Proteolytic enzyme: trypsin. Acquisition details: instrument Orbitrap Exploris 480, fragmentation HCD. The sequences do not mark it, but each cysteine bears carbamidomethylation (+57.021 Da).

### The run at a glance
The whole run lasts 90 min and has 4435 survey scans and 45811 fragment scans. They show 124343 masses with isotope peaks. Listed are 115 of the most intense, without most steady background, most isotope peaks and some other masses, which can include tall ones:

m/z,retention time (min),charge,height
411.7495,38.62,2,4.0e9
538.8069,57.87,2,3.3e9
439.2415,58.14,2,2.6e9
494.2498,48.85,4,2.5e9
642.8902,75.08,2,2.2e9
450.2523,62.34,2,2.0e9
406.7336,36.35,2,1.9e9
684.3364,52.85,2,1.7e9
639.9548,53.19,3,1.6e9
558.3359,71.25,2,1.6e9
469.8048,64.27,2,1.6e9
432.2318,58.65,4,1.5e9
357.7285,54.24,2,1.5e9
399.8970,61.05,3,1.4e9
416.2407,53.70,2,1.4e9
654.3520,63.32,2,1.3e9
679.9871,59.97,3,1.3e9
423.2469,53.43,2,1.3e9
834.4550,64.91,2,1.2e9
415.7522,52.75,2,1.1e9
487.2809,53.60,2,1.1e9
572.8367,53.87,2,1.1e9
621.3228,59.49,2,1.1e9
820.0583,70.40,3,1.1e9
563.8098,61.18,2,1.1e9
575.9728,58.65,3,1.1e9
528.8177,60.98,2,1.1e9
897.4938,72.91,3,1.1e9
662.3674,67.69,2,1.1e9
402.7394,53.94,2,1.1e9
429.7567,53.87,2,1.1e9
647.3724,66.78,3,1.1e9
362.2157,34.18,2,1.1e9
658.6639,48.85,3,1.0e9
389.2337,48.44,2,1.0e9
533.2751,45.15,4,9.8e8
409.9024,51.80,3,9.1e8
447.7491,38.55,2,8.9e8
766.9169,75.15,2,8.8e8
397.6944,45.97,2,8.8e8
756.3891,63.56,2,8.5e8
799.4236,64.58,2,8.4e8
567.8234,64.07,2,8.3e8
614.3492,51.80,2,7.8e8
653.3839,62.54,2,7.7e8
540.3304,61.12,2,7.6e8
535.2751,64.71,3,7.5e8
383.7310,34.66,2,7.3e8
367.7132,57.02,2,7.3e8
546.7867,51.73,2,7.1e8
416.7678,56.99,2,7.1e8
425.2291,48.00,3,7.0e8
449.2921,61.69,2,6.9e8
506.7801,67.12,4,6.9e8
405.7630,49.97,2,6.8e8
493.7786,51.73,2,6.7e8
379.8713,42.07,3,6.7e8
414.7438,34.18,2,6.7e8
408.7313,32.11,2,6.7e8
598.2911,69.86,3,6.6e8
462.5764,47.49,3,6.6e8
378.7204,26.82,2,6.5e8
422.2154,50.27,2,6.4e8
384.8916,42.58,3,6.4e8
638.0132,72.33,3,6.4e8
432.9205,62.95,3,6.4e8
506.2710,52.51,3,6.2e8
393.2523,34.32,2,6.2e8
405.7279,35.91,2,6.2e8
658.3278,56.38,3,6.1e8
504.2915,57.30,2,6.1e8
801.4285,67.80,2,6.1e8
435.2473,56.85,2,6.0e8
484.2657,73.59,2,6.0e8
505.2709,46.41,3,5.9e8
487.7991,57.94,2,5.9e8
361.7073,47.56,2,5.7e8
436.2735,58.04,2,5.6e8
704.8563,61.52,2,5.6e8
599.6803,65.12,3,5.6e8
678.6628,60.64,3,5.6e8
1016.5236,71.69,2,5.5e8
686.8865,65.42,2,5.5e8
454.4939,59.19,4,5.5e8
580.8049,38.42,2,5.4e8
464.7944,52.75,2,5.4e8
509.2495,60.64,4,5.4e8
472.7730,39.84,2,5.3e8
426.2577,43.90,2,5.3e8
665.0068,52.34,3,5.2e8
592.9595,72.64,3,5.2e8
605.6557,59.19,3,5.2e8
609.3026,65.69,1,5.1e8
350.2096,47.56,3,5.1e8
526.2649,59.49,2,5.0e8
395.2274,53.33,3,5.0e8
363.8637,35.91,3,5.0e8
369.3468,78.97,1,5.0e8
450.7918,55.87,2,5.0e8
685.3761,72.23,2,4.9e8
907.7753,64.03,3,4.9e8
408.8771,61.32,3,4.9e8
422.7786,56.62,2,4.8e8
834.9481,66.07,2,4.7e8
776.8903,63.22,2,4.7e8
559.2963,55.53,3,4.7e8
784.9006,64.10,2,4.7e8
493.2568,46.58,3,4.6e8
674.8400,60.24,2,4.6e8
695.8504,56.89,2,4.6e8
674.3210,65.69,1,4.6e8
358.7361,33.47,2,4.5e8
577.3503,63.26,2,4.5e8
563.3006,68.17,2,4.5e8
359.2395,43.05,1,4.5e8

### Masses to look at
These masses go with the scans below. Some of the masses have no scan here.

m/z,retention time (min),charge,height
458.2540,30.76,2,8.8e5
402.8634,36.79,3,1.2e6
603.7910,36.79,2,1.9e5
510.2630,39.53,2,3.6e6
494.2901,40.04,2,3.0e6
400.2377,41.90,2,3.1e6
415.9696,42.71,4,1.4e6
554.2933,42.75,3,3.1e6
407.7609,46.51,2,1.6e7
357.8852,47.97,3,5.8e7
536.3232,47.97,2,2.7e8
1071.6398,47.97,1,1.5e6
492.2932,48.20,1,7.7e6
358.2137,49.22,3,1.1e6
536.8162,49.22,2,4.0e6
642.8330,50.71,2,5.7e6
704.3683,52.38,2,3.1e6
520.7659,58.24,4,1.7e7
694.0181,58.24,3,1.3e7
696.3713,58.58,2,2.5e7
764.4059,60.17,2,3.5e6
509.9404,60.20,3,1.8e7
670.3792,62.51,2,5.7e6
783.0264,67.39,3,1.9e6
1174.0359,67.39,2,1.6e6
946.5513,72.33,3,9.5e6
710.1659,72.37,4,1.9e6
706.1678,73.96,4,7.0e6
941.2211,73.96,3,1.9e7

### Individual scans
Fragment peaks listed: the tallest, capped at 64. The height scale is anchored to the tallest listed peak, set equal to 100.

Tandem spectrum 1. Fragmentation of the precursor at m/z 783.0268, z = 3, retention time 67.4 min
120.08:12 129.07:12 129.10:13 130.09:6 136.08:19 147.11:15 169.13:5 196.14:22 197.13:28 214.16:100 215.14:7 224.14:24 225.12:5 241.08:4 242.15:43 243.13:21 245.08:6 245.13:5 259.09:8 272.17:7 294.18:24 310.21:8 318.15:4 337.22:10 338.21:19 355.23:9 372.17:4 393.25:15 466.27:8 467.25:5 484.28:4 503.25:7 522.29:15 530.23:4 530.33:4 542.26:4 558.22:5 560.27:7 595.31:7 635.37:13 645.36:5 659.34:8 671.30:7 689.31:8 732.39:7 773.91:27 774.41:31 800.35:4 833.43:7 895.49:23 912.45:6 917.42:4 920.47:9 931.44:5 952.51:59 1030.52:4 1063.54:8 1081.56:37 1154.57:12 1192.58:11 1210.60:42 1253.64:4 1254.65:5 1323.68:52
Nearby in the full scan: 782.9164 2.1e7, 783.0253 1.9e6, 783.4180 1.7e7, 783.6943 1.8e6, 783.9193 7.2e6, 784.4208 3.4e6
Top hit: EDMPFISVETDYSTSDAAQLK
Chance of being right: 90%
Ions assigned: 120.08 imm. F, 129.10 y1-H2O, 130.09 y1-NH3, 136.08 imm. Y, 147.11 y1, 245.08 b2, 530.33 y5, 542.26 y10 2+, 645.36 y6, 732.39 y7, 833.43 y8, 920.47 y9
Another precursor seems to contribute: QIIEEGPYLEVFK (2+, m/z 782.92): 242.15 b2, 294.18 y2, 355.23 b3, 393.25 y3, 484.28 b4, 522.29 y4, 635.37 y5, 895.49 y7, 952.51 y8, 1081.56 y9, 1210.60 y10, 1323.68 y11

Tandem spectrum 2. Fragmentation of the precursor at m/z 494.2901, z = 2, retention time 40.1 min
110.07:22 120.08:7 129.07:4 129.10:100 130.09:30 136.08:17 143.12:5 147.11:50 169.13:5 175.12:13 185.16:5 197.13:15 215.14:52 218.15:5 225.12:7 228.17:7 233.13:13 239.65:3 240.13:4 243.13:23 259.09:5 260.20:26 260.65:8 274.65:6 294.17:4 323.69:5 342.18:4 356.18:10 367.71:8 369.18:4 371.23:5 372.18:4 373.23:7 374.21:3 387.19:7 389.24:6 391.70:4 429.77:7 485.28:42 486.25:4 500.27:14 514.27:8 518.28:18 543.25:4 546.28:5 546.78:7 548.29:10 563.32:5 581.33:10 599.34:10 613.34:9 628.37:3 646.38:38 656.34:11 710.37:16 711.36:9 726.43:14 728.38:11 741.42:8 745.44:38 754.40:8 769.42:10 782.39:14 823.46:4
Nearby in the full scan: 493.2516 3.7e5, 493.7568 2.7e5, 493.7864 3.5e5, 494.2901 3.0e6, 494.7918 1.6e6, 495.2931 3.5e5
Top hit: ELVKEEIK
Chance of being right: 99%
Ions assigned: 129.10 y1-H2O, 130.09 y1-NH3, 147.11 y1, 215.14 a2, 225.12 b2-H2O, 228.17 internal VK, 243.13 b2, 259.09 internal EE, 260.20 y2, 323.69 y5 2+, 356.18 b6-NH3 2+, 369.18 internal KEE-H2O, 371.23 y3-H2O, 372.18 internal EEI, 373.23 y6 2+, 387.19 internal KEE, 389.24 y3, 429.77 y7 2+, 485.28 parent-H2O 2+, 500.27 y4-H2O, 518.28 y4, 581.33 b5-H2O, 599.34 b5, 628.37 y5-H2O, 646.38 y5, 710.37 b6-H2O, 728.38 b6, 745.44 y6, 823.46 b7-H2O

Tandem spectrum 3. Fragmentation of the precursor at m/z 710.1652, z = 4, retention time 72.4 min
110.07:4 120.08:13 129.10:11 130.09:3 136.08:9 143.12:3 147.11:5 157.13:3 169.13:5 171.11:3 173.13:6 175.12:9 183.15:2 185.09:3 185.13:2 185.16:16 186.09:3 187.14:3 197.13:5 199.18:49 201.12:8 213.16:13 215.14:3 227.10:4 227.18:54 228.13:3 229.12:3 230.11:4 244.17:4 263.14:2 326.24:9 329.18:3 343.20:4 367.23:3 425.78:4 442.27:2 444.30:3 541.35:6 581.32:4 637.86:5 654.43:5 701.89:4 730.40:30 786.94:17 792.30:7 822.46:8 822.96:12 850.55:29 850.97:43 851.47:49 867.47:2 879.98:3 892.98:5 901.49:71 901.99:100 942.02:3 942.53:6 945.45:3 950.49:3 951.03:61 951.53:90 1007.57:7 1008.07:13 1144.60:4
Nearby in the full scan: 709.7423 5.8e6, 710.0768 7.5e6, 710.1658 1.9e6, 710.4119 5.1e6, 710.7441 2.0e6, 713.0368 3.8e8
Top hit: VIIAGAGM[+15.9949]AAHLPGVVAGATTLPVIGVPIR
Chance of being right: 60%
Close rivals: anything else 40%
Ions assigned: 110.07 imm. H, 175.12 y1, 185.16 a2, 213.16 b2, 326.24 b3, 425.78 y8 2+, 541.35 y5, 654.43 y6, 850.55 y8

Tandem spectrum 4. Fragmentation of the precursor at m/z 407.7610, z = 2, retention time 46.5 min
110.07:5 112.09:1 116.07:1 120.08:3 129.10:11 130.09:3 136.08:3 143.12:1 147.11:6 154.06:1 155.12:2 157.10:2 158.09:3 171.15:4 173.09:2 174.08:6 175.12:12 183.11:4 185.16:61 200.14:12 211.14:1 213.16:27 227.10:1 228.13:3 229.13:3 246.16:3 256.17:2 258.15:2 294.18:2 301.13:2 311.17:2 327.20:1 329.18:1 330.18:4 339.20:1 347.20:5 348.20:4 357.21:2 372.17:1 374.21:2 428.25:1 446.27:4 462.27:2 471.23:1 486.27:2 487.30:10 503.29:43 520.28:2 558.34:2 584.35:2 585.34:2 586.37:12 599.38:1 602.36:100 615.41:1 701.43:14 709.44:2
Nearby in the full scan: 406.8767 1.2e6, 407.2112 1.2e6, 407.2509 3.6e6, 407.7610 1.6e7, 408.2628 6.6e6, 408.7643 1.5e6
Top hit: IVVGVTAR
Chance of being right: 99%
Ions assigned: 112.09 imm. R-NH3, 129.10 internal VG-CO, 157.10 internal VG, 158.09 y1-NH3, 173.09 internal TA, 175.12 y1, 185.16 a2, 213.16 b2, 229.13 y2-NH3, 246.16 y2, 256.17 internal VVG, 258.15 internal GVT, 329.18 internal GVTA, 330.18 y3-NH3, 347.20 y3, 357.21 internal VGVT, 446.27 y4, 486.27 y5-NH3, 503.29 y5, 584.35 y6-H2O, 585.34 y6-NH3, 602.36 y6, 701.43 y7

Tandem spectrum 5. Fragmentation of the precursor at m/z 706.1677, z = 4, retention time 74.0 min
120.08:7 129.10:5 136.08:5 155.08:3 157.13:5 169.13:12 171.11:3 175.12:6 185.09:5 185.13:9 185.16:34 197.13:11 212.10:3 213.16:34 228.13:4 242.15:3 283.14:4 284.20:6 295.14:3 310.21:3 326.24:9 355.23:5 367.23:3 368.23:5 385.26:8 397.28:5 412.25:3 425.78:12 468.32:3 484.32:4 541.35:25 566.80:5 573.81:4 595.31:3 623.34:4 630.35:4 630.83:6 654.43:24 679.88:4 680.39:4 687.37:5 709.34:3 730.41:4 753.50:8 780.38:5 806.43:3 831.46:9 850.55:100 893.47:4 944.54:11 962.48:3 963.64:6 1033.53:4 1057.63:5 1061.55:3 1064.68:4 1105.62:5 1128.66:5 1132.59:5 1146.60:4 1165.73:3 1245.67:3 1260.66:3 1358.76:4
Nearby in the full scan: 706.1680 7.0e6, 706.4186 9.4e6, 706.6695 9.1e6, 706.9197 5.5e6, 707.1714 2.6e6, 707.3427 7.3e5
Top hit: VIIAGAGMAAHLPGVVAGATTLPVIGVPIR
Chance of being right: 99%
Ions assigned: 155.08 internal PG, 157.13 internal IA-CO, 169.13 internal PV-CO, 171.11 internal VA, 175.12 y1, 185.13 internal IA, 185.16 a2, 197.13 internal PV, 213.16 b2, 228.13 internal VAG, 242.15 internal IAG, 310.21 internal LPV, 326.24 b3, 355.23 internal IIAG, 367.23 internal LPGV, 368.23 y3-NH3, 385.26 y3, 397.28 b4, 425.78 y8 2+, 484.32 y4, 541.35 y5, 630.35 b14 2+, 654.43 y6, 679.88 b15 2+, 680.39 b15 2+ isotope, 753.50 y7, 850.55 y8, 963.64 y9, 1064.68 y10, 1105.62 b12, 1165.73 y11, 1358.76 b15

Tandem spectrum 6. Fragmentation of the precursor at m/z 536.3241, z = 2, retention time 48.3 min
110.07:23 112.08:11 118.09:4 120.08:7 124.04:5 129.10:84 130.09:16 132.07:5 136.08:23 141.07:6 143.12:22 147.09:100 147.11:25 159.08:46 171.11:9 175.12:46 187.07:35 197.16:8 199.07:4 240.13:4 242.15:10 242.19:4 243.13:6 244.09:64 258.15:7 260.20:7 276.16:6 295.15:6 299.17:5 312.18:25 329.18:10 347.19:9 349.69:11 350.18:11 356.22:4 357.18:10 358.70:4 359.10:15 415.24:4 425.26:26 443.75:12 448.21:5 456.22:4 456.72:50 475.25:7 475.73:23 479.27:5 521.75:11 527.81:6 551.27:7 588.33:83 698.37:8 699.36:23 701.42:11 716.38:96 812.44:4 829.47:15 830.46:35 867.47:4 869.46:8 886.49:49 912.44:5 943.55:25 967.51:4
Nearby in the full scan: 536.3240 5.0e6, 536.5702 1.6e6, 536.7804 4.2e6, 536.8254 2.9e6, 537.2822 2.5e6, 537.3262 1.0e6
Top hit: KLEILQAEK
Chance of being right: 99%
Ions assigned: 129.10 y1-H2O, 130.09 y1-NH3, 147.11 y1, 242.19 b2, 258.15 y2-H2O, 276.16 y2, 329.18 y3-H2O, 347.19 y3, 356.22 internal LEI, 475.25 y4, 527.81 parent-NH3 2+, 701.42 y6, 812.44 y7-H2O, 830.46 y7, 943.55 y8
Another precursor seems to contribute: DAGLQYLHR (2+, m/z 536.78): 175.12 y1, 187.07 b2, 244.09 b3, 312.18 y2, 357.18 b4, 425.26 y3, 588.33 y4, 716.38 y5, 829.47 y6, 886.49 y7

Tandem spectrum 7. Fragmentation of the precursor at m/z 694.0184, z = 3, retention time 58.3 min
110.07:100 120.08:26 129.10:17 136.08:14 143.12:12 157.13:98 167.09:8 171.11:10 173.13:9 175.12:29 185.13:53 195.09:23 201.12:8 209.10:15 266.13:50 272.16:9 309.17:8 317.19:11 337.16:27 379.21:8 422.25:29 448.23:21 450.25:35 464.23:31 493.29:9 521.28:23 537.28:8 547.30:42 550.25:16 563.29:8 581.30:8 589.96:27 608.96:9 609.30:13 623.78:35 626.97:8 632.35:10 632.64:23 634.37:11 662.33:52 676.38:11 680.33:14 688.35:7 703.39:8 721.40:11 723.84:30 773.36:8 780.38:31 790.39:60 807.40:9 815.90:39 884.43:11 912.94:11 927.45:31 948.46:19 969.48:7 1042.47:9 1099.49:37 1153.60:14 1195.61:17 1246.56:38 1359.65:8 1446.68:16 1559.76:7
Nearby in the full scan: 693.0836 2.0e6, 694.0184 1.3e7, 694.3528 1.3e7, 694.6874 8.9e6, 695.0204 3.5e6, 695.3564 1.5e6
Top hit: AIAGHALSIFGDHQDVMAAR
Chance of being right: 99%
Ions assigned: 110.07 imm. H, 120.08 imm. F, 157.13 a2, 167.09 internal GH-CO, 173.13 internal LS-CO, 175.12 y1, 185.13 b2, 195.09 internal GH, 201.12 internal LS, 209.10 internal HA, 266.13 internal HQ, 272.16 internal ALS, 317.19 y3, 337.16 internal AGHA, 379.21 internal IAGH, 422.25 a5, 448.23 y4, 450.25 b5, 464.23 y8 2+, 493.29 a6, 521.28 b6, 547.30 y5, 550.25 y10 2+, 608.96 y17 3+, 609.30 y17 3+ isotope, 623.78 y11 2+, 632.64 y18 3+, 634.37 b7, 662.33 y6, 680.33 y12 2+, 688.35 parent-NH3 3+, 703.39 b8-H2O, 721.40 b8, 723.84 y13 2+, 773.36 y7-NH3, 780.38 y14 2+, 790.39 y7, 807.40 y15-NH3 2+, 815.90 y15 2+, 884.43 y16 2+, 912.94 y17 2+, 927.45 y8, 948.46 y18 2+, 1042.47 y9, 1099.49 y10, 1153.60 b12, 1246.56 y11, 1359.65 y12, 1446.68 y13, 1559.76 y14

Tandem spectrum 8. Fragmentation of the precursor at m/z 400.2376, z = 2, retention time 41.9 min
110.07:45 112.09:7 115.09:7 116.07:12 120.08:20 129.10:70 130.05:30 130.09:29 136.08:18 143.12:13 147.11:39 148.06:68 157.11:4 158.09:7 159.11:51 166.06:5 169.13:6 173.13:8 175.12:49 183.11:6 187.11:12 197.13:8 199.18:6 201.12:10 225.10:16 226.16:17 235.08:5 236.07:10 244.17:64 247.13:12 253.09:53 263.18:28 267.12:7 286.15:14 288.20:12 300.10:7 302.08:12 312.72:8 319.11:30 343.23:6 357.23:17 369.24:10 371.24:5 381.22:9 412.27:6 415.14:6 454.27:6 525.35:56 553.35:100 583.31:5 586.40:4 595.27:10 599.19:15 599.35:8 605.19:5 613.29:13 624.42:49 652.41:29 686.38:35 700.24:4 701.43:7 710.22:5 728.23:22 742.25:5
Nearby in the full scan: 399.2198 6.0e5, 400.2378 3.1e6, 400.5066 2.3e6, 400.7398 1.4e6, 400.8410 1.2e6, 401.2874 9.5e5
Top hit: LSRPVVE
Chance of being right: 98%
Ions assigned: 112.09 imm. R-NH3, 130.05 y1-H2O, 148.06 y1, 173.13 a2, 183.11 b2-H2O, 201.12 b2, 247.13 y2, 357.23 b3, 454.27 b4, 525.35 a5, 553.35 b5, 599.35 y5, 624.42 a6, 652.41 b6, 686.38 y6

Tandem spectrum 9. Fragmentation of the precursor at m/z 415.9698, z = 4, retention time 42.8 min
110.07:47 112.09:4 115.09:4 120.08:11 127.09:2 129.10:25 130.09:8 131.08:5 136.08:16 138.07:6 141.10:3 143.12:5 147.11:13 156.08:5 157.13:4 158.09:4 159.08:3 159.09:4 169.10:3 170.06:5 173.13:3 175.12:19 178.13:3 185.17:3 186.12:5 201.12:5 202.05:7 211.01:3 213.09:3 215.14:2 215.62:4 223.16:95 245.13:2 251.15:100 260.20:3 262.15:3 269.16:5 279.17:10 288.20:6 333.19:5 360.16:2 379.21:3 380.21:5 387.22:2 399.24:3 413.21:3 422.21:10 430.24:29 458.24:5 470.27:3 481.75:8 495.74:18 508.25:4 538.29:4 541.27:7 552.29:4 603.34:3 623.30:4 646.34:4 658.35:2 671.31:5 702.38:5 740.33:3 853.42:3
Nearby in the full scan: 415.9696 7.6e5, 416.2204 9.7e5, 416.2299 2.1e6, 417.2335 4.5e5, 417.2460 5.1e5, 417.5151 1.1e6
Top hit: HIKDHPDFIQPASR
Chance of being right: 99%
Ions assigned: 110.07 imm. H, 112.09 imm. R-NH3, 120.08 imm. F, 127.09 b3 3+, 131.08 internal AS-CO, 141.10 internal PA-CO, 158.09 y1-NH3, 159.08 internal AS, 169.10 internal PA, 175.12 y1, 213.09 internal PD, 215.62 y4 2+, 223.16 a2, 245.13 y2-NH3, 251.15 b2, 262.15 y2, 333.19 y3, 360.16 internal PDF, 413.21 y4-NH3, 422.21 b7 2+, 430.24 y4, 458.24 y8-H2O 2+, 495.74 b8 2+, 541.27 y5-NH3, 552.29 b9 2+

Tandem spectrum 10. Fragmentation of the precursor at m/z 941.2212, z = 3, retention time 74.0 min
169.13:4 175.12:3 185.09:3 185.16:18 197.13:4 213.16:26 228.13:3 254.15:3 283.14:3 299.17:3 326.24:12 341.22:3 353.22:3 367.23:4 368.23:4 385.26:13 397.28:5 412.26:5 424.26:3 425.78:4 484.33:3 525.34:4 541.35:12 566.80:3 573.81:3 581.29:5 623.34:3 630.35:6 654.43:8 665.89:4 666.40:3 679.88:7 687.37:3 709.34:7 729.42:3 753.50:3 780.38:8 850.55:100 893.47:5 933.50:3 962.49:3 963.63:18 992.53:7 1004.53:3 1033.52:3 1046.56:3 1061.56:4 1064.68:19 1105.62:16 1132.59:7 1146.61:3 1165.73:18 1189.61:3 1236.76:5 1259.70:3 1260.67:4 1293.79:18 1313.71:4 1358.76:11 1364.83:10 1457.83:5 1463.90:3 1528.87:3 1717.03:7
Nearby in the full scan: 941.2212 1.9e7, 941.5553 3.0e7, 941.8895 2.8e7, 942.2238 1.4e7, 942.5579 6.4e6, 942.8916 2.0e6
Same neutral mass as scan 5, at another charge and at about the same time. The peaks in common include scan 5's y5, y6, y7, y8, y8 2+, y9, y10 and y11.
Top hit: VIIAGAGMAAHLPGVVAGATTLPVIGVPIR
Chance of being right: 99%
Ions assigned: 169.13 internal PV-CO, 175.12 y1, 185.16 a2, 197.13 internal PV, 213.16 b2, 228.13 internal VAG, 254.15 internal PGV, 299.17 internal VAGA, 326.24 b3, 353.22 internal PGVV, 367.23 internal LPGV, 368.23 y3-NH3, 385.26 y3, 397.28 b4, 424.26 internal PGVVA, 425.78 y8 2+, 484.33 y4, 525.34 b6, 541.35 y5, 630.35 b14 2+, 654.43 y6, 679.88 b15 2+, 729.42 b16 2+, 753.50 y7, 850.55 y8, 963.63 y9, 992.53 b11, 1064.68 y10, 1105.62 b12, 1165.73 y11, 1236.76 y12, 1259.70 b14, 1293.79 y13, 1358.76 b15, 1364.83 y14, 1457.83 b16, 1463.90 y15, 1528.87 b17, 1717.03 y18

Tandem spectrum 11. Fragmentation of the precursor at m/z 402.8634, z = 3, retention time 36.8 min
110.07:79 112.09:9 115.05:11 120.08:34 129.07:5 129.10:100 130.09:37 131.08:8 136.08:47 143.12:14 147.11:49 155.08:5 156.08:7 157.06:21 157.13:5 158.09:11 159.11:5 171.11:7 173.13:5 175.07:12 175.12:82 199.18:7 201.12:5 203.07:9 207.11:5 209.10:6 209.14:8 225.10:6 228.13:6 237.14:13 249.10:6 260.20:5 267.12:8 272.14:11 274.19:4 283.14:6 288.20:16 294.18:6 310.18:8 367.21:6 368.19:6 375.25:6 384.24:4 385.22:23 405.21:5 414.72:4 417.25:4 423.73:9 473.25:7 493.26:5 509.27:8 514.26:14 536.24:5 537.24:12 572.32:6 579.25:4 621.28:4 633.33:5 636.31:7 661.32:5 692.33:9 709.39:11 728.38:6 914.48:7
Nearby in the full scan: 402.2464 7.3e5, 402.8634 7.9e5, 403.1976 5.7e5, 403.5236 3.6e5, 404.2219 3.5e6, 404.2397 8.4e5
Top hit: SDSAHSIGAAYK
Chance of being right: 99%
Ions assigned: 110.07 imm. H, 129.10 y1-H2O, 130.09 y1-NH3, 136.08 imm. Y, 147.11 y1, 175.07 a2, 203.07 b2, 310.18 y2, 414.72 y8-H2O 2+, 423.73 y8 2+, 509.27 y5, 709.39 y7

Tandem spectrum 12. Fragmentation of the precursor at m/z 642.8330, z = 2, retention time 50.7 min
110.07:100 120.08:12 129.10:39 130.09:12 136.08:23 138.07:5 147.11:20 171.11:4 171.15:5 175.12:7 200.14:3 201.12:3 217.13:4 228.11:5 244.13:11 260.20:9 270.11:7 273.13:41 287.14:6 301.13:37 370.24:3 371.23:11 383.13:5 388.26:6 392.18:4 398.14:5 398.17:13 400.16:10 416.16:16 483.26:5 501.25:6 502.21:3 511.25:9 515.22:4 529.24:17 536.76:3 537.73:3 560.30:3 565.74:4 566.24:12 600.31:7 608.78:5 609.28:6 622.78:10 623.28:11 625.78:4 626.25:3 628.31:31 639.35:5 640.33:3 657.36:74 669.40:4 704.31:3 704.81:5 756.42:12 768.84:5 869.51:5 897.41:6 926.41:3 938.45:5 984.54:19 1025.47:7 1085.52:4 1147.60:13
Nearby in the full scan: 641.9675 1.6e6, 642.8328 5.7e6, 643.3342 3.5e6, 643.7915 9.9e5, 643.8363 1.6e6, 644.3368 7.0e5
Top hit: HYDIVPGDQLK
Chance of being right: 99%
Ions assigned: 110.07 imm. H, 129.10 y1-H2O, 130.09 y1-NH3, 136.08 imm. Y, 147.11 y1, 260.20 y2, 270.11 internal PGD, 273.13 a2, 301.13 b2, 370.24 y3-H2O, 371.23 y3-NH3, 388.26 y3, 392.18 internal YDI, 398.14 b3-H2O, 398.17 internal PGDQ, 416.16 b3, 501.25 a4, 511.25 internal PGDQL, 529.24 b4, 560.30 y5, 600.31 a5, 628.31 b5, 639.35 y6-H2O, 640.33 y6-NH3, 657.36 y6, 756.42 y7, 869.51 y8, 897.41 b8, 984.54 y9, 1025.47 b9, 1147.60 y10

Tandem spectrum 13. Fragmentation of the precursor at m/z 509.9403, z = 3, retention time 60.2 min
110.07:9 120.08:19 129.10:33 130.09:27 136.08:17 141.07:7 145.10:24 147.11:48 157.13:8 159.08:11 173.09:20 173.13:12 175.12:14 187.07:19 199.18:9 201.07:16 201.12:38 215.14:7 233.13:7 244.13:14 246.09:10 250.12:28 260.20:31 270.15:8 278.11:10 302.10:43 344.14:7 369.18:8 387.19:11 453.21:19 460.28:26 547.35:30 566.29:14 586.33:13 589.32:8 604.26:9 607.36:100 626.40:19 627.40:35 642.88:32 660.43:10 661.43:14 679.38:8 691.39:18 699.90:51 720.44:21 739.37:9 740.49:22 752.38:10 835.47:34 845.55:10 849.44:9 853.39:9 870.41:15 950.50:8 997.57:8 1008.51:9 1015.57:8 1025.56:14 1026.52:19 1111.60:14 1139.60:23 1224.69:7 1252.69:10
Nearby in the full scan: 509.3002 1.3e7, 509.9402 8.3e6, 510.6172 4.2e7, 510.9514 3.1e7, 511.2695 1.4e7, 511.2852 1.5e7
Top hit: SIHDILPYDVEVK
Chance of being right: 99%
Ions assigned: 110.07 imm. H, 129.10 y1-H2O, 130.09 y1-NH3, 136.08 imm. Y, 147.11 y1, 173.13 a2, 201.12 b2, 453.21 b4, 566.29 b5, 589.32 y5, 679.38 b6, 752.38 y6, 849.44 y7

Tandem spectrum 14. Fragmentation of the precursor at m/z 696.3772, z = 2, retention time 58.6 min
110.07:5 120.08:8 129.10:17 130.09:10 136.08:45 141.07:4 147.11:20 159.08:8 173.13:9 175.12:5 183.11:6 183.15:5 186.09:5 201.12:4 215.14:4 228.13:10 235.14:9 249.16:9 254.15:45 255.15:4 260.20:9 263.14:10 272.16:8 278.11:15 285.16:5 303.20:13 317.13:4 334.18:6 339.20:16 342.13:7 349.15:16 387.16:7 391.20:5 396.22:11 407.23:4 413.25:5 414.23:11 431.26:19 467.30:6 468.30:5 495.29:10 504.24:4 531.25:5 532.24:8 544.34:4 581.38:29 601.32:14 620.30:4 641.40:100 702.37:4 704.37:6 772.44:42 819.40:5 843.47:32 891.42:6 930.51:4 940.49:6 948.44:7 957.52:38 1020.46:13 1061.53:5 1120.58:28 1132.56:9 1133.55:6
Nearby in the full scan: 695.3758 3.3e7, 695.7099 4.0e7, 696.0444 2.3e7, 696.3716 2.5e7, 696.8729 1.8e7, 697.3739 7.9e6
Top hit: ASIYNAMPIQGVK
Chance of being right: 90%
Ions assigned: 129.10 y1-H2O, 130.09 y1-NH3, 136.08 imm. Y, 141.07 b2-H2O, 147.11 y1, 159.08 b2, 173.13 internal SI-CO, 183.11 internal SI-H2O, 186.09 internal NA, 201.12 internal SI, 254.15 b3-H2O, 272.16 b3, 278.11 internal YN, 285.16 internal QGV, 303.20 y3, 317.13 internal NAM, 339.20 internal PIQ, 349.15 internal YNA, 391.20 internal IYN, 396.22 internal PIQG, 413.25 y4-H2O, 414.23 y4-NH3, 431.26 y4, 495.29 internal PIQGV, 531.25 b5-H2O, 532.24 b5-NH3, 544.34 y5, 620.30 b6, 641.40 y6, 772.44 y7, 843.47 y8, 940.49 y9-NH3, 957.52 y9, 1120.58 y10

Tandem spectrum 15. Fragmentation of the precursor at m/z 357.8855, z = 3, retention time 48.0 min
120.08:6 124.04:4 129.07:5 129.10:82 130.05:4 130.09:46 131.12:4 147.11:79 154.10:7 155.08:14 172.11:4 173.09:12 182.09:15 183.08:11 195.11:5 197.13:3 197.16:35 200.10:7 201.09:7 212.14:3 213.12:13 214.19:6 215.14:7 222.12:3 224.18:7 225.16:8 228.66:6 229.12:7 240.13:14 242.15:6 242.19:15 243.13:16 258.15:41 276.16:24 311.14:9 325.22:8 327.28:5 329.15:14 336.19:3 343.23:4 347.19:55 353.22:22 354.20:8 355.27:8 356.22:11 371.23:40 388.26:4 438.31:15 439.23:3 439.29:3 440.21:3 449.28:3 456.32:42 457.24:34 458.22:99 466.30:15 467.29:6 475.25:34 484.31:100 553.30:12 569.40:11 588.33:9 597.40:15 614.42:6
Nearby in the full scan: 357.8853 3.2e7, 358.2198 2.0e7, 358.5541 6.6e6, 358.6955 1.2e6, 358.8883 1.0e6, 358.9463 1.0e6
Same neutral mass as scan 6, at another charge and at about the same time. The peaks in common include scan 6's b2, y1, y2, y3 and y4.
Top hit: KLEILQAEK
Chance of being right: 99%
Ions assigned: 129.10 y1-H2O, 130.09 y1-NH3, 147.11 y1, 172.11 internal QA-CO, 173.09 internal AE-CO, 183.08 internal AE-H2O, 200.10 internal QA, 201.09 internal AE, 214.19 a2, 215.14 internal LE-CO, 224.18 b2-H2O, 225.16 b2-NH3, 229.12 y4-H2O 2+, 242.15 internal LQ, 242.19 b2, 243.13 internal LE, 258.15 y2-H2O, 276.16 y2, 311.14 internal QAE-H2O, 329.15 internal QAE, 343.23 a3, 347.19 y3, 353.22 b3-H2O, 354.20 b3-NH3, 356.22 internal LEI, 371.23 b3, 456.32 a4, 457.24 y4-H2O, 458.22 y4-NH3, 466.30 b4-H2O, 467.29 b4-NH3, 475.25 y4, 484.31 b4, 569.40 a5, 588.33 y5, 597.40 b5

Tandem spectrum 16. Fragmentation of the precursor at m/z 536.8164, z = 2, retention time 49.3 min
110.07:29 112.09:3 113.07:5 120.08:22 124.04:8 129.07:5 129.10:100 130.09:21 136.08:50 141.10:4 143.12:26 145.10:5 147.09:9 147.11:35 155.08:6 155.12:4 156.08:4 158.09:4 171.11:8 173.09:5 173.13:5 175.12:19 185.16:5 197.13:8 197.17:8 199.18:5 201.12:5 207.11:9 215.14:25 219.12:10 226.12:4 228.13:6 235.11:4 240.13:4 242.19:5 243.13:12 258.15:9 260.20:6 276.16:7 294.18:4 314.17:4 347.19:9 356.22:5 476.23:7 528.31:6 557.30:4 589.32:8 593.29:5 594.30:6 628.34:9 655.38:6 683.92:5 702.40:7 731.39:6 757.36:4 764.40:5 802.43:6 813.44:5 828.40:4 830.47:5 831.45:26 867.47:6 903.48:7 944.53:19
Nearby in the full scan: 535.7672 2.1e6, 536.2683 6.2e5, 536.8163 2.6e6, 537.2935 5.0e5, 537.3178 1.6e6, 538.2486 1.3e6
Against scan 15, this peptide measures about 0.98 Da heavier. Recurring here: that scan's b2, y1, y2 and y3. Moved by the same mass: that scan's y4 to 476.23, y5 to 589.32.
Top hit: KLEILQ[+0.9840]AEK
Chance of being right: 99%
Ions assigned: 129.10 y1-H2O, 130.09 y1-NH3, 147.11 y1, 242.19 b2, 258.15 y2-H2O, 276.16 y2, 314.17 internal LQ[+0.9840]A, 347.19 y3, 356.22 internal LEI, 476.23 y4, 528.31 parent-NH3 2+, 589.32 y5, 702.40 y6, 813.44 y7-H2O, 831.45 y7, 944.53 y8

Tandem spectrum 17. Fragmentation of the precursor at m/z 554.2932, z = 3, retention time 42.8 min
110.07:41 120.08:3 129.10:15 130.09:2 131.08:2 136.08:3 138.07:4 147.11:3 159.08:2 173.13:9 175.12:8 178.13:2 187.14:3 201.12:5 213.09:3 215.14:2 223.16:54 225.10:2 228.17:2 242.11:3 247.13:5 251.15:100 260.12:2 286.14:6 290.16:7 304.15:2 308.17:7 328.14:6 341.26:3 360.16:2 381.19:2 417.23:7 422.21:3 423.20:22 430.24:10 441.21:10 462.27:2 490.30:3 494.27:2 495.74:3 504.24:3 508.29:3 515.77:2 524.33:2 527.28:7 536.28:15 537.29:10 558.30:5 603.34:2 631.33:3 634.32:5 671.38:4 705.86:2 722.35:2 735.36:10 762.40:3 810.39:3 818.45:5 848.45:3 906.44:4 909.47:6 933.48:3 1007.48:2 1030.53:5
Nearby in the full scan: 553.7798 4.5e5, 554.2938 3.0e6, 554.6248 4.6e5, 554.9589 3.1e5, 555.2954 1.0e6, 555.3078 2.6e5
The same neutral mass as scan 9, in a different charge state and at about the same time. The peaks in common include that scan's b2, b7 2+, b8 2+, y1 and y4.
Top hit: HIKDHPDFIQPASR
Chance of being right: 90%
Ions assigned: 110.07 imm. H, 120.08 imm. F, 131.08 internal AS-CO, 159.08 internal AS, 175.12 y1, 213.09 internal PD, 223.16 a2, 251.15 b2, 360.16 internal PDF, 381.19 internal KDH, 422.21 b7 2+, 430.24 y4, 494.27 b4, 495.74 b8 2+, 504.24 internal DFIQ, 515.77 y9 2+, 558.30 y5, 603.34 a5, 631.33 b5, 671.38 y6, 705.86 y12 2+, 735.36 b13-NH3 2+, 762.40 y13 2+, 818.45 y7, 933.48 y8, 1030.53 y9

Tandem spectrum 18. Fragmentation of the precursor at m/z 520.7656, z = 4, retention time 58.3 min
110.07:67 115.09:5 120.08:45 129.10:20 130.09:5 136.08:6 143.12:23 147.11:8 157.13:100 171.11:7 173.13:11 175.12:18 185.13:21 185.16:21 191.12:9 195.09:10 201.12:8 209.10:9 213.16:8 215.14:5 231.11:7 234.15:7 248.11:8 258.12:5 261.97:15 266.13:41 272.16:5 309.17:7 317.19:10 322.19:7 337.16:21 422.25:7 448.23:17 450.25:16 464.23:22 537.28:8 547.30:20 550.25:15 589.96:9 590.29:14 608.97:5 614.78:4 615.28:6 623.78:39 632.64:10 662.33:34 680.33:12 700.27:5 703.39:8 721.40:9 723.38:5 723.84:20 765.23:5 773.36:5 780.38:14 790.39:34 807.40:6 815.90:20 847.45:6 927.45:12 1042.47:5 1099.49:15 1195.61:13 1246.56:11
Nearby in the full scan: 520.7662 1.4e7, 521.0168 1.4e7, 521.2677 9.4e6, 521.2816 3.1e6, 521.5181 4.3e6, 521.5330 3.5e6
The same neutral mass as scan 7, at another charge and at about the same time. Recurring here: that scan's y11, y11 2+, y12 2+, y13 2+, y14 2+, y15 2+, y17 3+ and y18 3+.
Top hit: AIAGHALSIFGDHQDVMAAR
Chance of being right: 99%
Ions assigned: 110.07 imm. H, 120.08 imm. F, 157.13 a2, 173.13 internal LS-CO, 175.12 y1, 185.13 b2, 195.09 internal GH, 201.12 internal LS, 209.10 internal HA, 266.13 internal HQ, 272.16 internal ALS, 317.19 y3, 322.19 internal HAL, 337.16 internal AGHA, 422.25 a5, 448.23 y4, 450.25 b5, 464.23 y8 2+, 547.30 y5, 550.25 y10 2+, 589.96 y16 3+, 590.29 y16 3+ isotope, 608.97 y17 3+, 614.78 y11-H2O 2+, 615.28 y11-NH3 2+, 623.78 y11 2+, 632.64 y18 3+, 662.33 y6, 680.33 y12 2+, 703.39 b8-H2O, 721.40 b8, 723.84 y13 2+, 773.36 y7-NH3, 780.38 y14 2+, 790.39 y7, 807.40 y15-NH3 2+, 815.90 y15 2+, 927.45 y8, 1042.47 y9, 1099.49 y10, 1246.56 y11

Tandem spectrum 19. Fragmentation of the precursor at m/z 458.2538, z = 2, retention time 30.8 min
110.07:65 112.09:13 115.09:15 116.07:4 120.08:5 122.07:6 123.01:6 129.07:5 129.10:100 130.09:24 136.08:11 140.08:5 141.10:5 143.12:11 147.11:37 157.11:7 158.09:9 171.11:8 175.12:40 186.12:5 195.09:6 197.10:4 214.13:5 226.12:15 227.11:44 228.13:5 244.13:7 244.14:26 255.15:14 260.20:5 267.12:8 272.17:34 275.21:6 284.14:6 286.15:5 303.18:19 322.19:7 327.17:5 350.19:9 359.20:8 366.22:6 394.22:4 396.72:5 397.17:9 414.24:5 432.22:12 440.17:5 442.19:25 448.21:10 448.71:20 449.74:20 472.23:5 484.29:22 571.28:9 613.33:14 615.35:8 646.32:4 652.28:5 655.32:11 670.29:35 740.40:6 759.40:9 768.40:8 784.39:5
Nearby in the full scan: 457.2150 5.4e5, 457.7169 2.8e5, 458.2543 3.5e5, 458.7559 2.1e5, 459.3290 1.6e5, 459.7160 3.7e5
Top hit: RLVDEQR
Chance of being right: 98%
Ions assigned: 112.09 imm. R-NH3, 157.11 y1-H2O, 158.09 y1-NH3, 175.12 y1, 286.15 y2-NH3, 303.18 y2, 432.22 y3, 449.74 parent-NH3 2+, 484.29 b4, 613.33 b5, 646.32 y5, 759.40 y6

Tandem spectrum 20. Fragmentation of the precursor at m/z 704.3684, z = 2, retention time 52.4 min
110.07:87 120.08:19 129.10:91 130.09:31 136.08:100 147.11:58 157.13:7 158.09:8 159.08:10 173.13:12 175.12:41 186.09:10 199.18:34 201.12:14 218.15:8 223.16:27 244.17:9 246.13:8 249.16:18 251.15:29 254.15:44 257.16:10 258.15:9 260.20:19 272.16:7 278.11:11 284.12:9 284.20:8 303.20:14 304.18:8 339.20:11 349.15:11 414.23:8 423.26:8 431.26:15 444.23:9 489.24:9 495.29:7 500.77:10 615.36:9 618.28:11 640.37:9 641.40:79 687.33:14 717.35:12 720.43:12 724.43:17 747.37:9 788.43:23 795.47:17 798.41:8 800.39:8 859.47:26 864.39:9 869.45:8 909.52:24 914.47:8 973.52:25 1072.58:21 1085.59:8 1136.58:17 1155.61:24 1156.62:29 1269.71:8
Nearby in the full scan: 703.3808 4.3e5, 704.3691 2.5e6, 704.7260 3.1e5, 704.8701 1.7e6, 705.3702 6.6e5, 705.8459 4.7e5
Compared with scan 14, this peptide measures about 15.98 Da heavier. Recurring here: that scan's b2, b3, y1, y3, y4 and y6. Shifted by that mass: that scan's y7 to 788.43, y8 to 859.47, y9 to 973.52, y10 to 1136.58.
Top hit: ASIYNAM[+15.9949]PIQGVK
Chance of being right: 99%
Ions assigned: 129.10 y1-H2O, 130.09 y1-NH3, 136.08 imm. Y, 147.11 y1, 159.08 b2, 244.17 a3, 254.15 b3-H2O, 272.16 b3, 303.20 y3, 339.20 internal PIQ, 349.15 internal YNA, 414.23 y4-NH3, 431.26 y4, 495.29 internal PIQGV, 641.40 y6, 724.43 y7-CH4SO, 788.43 y7, 795.47 y8-CH4SO, 800.39 b8-CH4SO, 859.47 y8, 864.39 b8, 909.52 y9-CH4SO, 973.52 y9, 1072.58 y10-CH4SO, 1136.58 y10

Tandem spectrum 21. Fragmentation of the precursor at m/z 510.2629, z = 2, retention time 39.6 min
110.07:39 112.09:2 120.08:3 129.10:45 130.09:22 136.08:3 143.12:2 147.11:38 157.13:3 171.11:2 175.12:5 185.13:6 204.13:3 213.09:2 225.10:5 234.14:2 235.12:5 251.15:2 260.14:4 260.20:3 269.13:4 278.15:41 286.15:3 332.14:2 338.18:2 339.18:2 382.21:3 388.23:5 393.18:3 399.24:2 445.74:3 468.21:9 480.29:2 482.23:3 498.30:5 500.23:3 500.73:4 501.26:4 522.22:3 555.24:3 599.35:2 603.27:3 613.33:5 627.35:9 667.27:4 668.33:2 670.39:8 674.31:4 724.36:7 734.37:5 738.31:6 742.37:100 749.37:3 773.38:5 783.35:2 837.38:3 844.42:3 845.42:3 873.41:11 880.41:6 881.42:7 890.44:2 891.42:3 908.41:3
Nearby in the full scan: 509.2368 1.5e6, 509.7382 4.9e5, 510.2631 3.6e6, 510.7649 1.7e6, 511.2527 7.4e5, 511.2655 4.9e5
Top hit: ERLVEDMK
Chance of being right: 99%
Ions assigned: 112.09 imm. R-NH3, 129.10 y1-H2O, 130.09 y1-NH3, 147.11 y1, 260.14 y2-H2O, 269.13 b2-NH3, 278.15 y2, 286.15 b2, 382.21 b3-NH3, 393.18 y3, 399.24 b3, 445.74 y7 2+, 480.29 b4-H2O, 498.30 b4, 522.22 y4, 599.35 a5, 627.35 b5, 724.36 b6-H2O, 742.37 b6, 845.42 a7, 873.41 b7
Another precursor seems to contribute: IAVASEM[+15.9949]ER (2+, m/z 511.25): 175.12 y1, 185.13 b2, 667.27 y5, 738.31 y6, 837.38 y7, 908.41 y8

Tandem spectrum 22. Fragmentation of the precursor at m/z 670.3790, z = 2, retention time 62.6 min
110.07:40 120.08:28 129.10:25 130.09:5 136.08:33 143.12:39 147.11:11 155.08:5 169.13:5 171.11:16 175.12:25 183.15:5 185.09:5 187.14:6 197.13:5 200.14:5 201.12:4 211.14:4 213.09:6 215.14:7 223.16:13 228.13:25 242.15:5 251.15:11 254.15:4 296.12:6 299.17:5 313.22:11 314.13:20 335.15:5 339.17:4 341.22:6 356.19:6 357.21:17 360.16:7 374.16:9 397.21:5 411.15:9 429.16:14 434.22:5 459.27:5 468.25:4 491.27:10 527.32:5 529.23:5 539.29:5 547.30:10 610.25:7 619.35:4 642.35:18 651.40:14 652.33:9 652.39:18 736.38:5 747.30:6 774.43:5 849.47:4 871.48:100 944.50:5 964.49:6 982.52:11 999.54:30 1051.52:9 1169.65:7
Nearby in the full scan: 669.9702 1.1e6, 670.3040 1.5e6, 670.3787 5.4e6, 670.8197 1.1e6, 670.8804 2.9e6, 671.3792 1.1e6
Top hit: GIGIQPNILVCR
Chance of being right: 99%
Ions assigned: 143.12 a2, 171.11 b2, 175.12 y1, 200.14 a3, 228.13 b3, 299.17 internal GIQ, 313.22 a4, 335.15 y2, 341.22 b4, 434.22 y3, 547.30 y4, 774.43 y6, 871.48 y7, 982.52 y8-NH3, 999.54 y8, 1169.65 y10

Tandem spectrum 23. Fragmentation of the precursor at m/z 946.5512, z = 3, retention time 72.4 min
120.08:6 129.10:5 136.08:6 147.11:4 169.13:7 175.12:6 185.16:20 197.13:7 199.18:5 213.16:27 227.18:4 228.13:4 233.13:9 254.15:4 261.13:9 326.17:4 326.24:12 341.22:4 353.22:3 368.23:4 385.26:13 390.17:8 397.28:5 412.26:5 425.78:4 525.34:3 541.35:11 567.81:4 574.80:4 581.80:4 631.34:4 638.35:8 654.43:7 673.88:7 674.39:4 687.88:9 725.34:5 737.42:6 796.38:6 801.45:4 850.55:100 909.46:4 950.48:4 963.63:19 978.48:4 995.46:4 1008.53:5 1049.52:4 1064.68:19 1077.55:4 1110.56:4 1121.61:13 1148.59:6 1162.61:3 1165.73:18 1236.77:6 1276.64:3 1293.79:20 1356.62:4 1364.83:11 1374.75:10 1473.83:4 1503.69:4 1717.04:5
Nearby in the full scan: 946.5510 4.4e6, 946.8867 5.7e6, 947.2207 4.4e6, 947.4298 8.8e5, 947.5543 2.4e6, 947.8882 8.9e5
Compared with scan 10, the neutral mass is about 15.99 Da heavier. Recurring here: that scan's y8 2+, y9, y10, y11, y12, y13, y14 and y18. Moved by the same mass, divided by the ion's charge: that scan's b11 to 1008.53, b12 to 1121.61, b14 2+ to 638.35, b15 to 1374.75, b15 2+ to 687.88.
Top hit: VIIAGAGM[+15.9949]AAHLPGVVAGATTLPVIGVPIR
Chance of being right: 99%
Ions assigned: 169.13 internal PV-CO, 175.12 y1, 185.16 a2, 197.13 internal PV, 199.18 internal II-CO, 213.16 b2, 227.18 internal II, 228.13 internal VAG, 254.15 internal PGV, 326.24 b3, 353.22 internal PGVV, 368.23 y3-NH3, 385.26 y3, 397.28 b4, 425.78 y8 2+, 525.34 b6, 541.35 y5, 638.35 b14 2+, 654.43 y6, 687.88 b15 2+, 737.42 b16 2+, 801.45 b18 2+, 850.55 y8, 963.63 y9, 1008.53 b11, 1064.68 y10, 1121.61 b12, 1165.73 y11, 1236.77 y12, 1293.79 y13, 1364.83 y14, 1374.75 b15, 1473.83 b16, 1717.04 y18

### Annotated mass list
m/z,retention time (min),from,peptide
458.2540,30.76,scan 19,RLVDEQR
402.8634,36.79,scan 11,SDSAHSIGAAYK
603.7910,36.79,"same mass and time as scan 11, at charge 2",SDSAHSIGAAYK
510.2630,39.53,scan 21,ERLVEDMK
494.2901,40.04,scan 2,ELVKEEIK
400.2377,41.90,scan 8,LSRPVVE
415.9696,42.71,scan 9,HIKDHPDFIQPASR
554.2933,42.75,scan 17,HIKDHPDFIQPASR
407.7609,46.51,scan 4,IVVGVTAR
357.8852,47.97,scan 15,KLEILQAEK
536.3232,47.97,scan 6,KLEILQAEK
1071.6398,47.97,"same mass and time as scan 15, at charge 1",KLEILQAEK
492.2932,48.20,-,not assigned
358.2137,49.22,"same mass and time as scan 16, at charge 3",KLEILQ[+0.9840]AEK
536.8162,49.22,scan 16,KLEILQ[+0.9840]AEK
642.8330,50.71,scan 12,HYDIVPGDQLK
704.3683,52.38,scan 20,ASIYNAM[+15.9949]PIQGVK
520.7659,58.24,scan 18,AIAGHALSIFGDHQDVMAAR
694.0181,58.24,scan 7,AIAGHALSIFGDHQDVMAAR
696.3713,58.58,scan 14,ASIYNAMPIQGVK
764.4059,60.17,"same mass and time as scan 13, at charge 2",SIHDILPYDVEVK
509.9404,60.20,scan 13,SIHDILPYDVEVK
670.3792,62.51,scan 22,GIGIQPNILVCR
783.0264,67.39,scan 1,EDMPFISVETDYSTSDAAQLK
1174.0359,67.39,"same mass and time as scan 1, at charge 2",EDMPFISVETDYSTSDAAQLK
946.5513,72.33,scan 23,VIIAGAGM[+15.9949]AAHLPGVVAGATTLPVIGVPIR
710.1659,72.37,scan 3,VIIAGAGM[+15.9949]AAHLPGVVAGATTLPVIGVPIR (uncertain)
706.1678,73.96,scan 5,VIIAGAGMAAHLPGVVAGATTLPVIGVPIR
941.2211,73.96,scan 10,VIIAGAGMAAHLPGVVAGATTLPVIGVPIR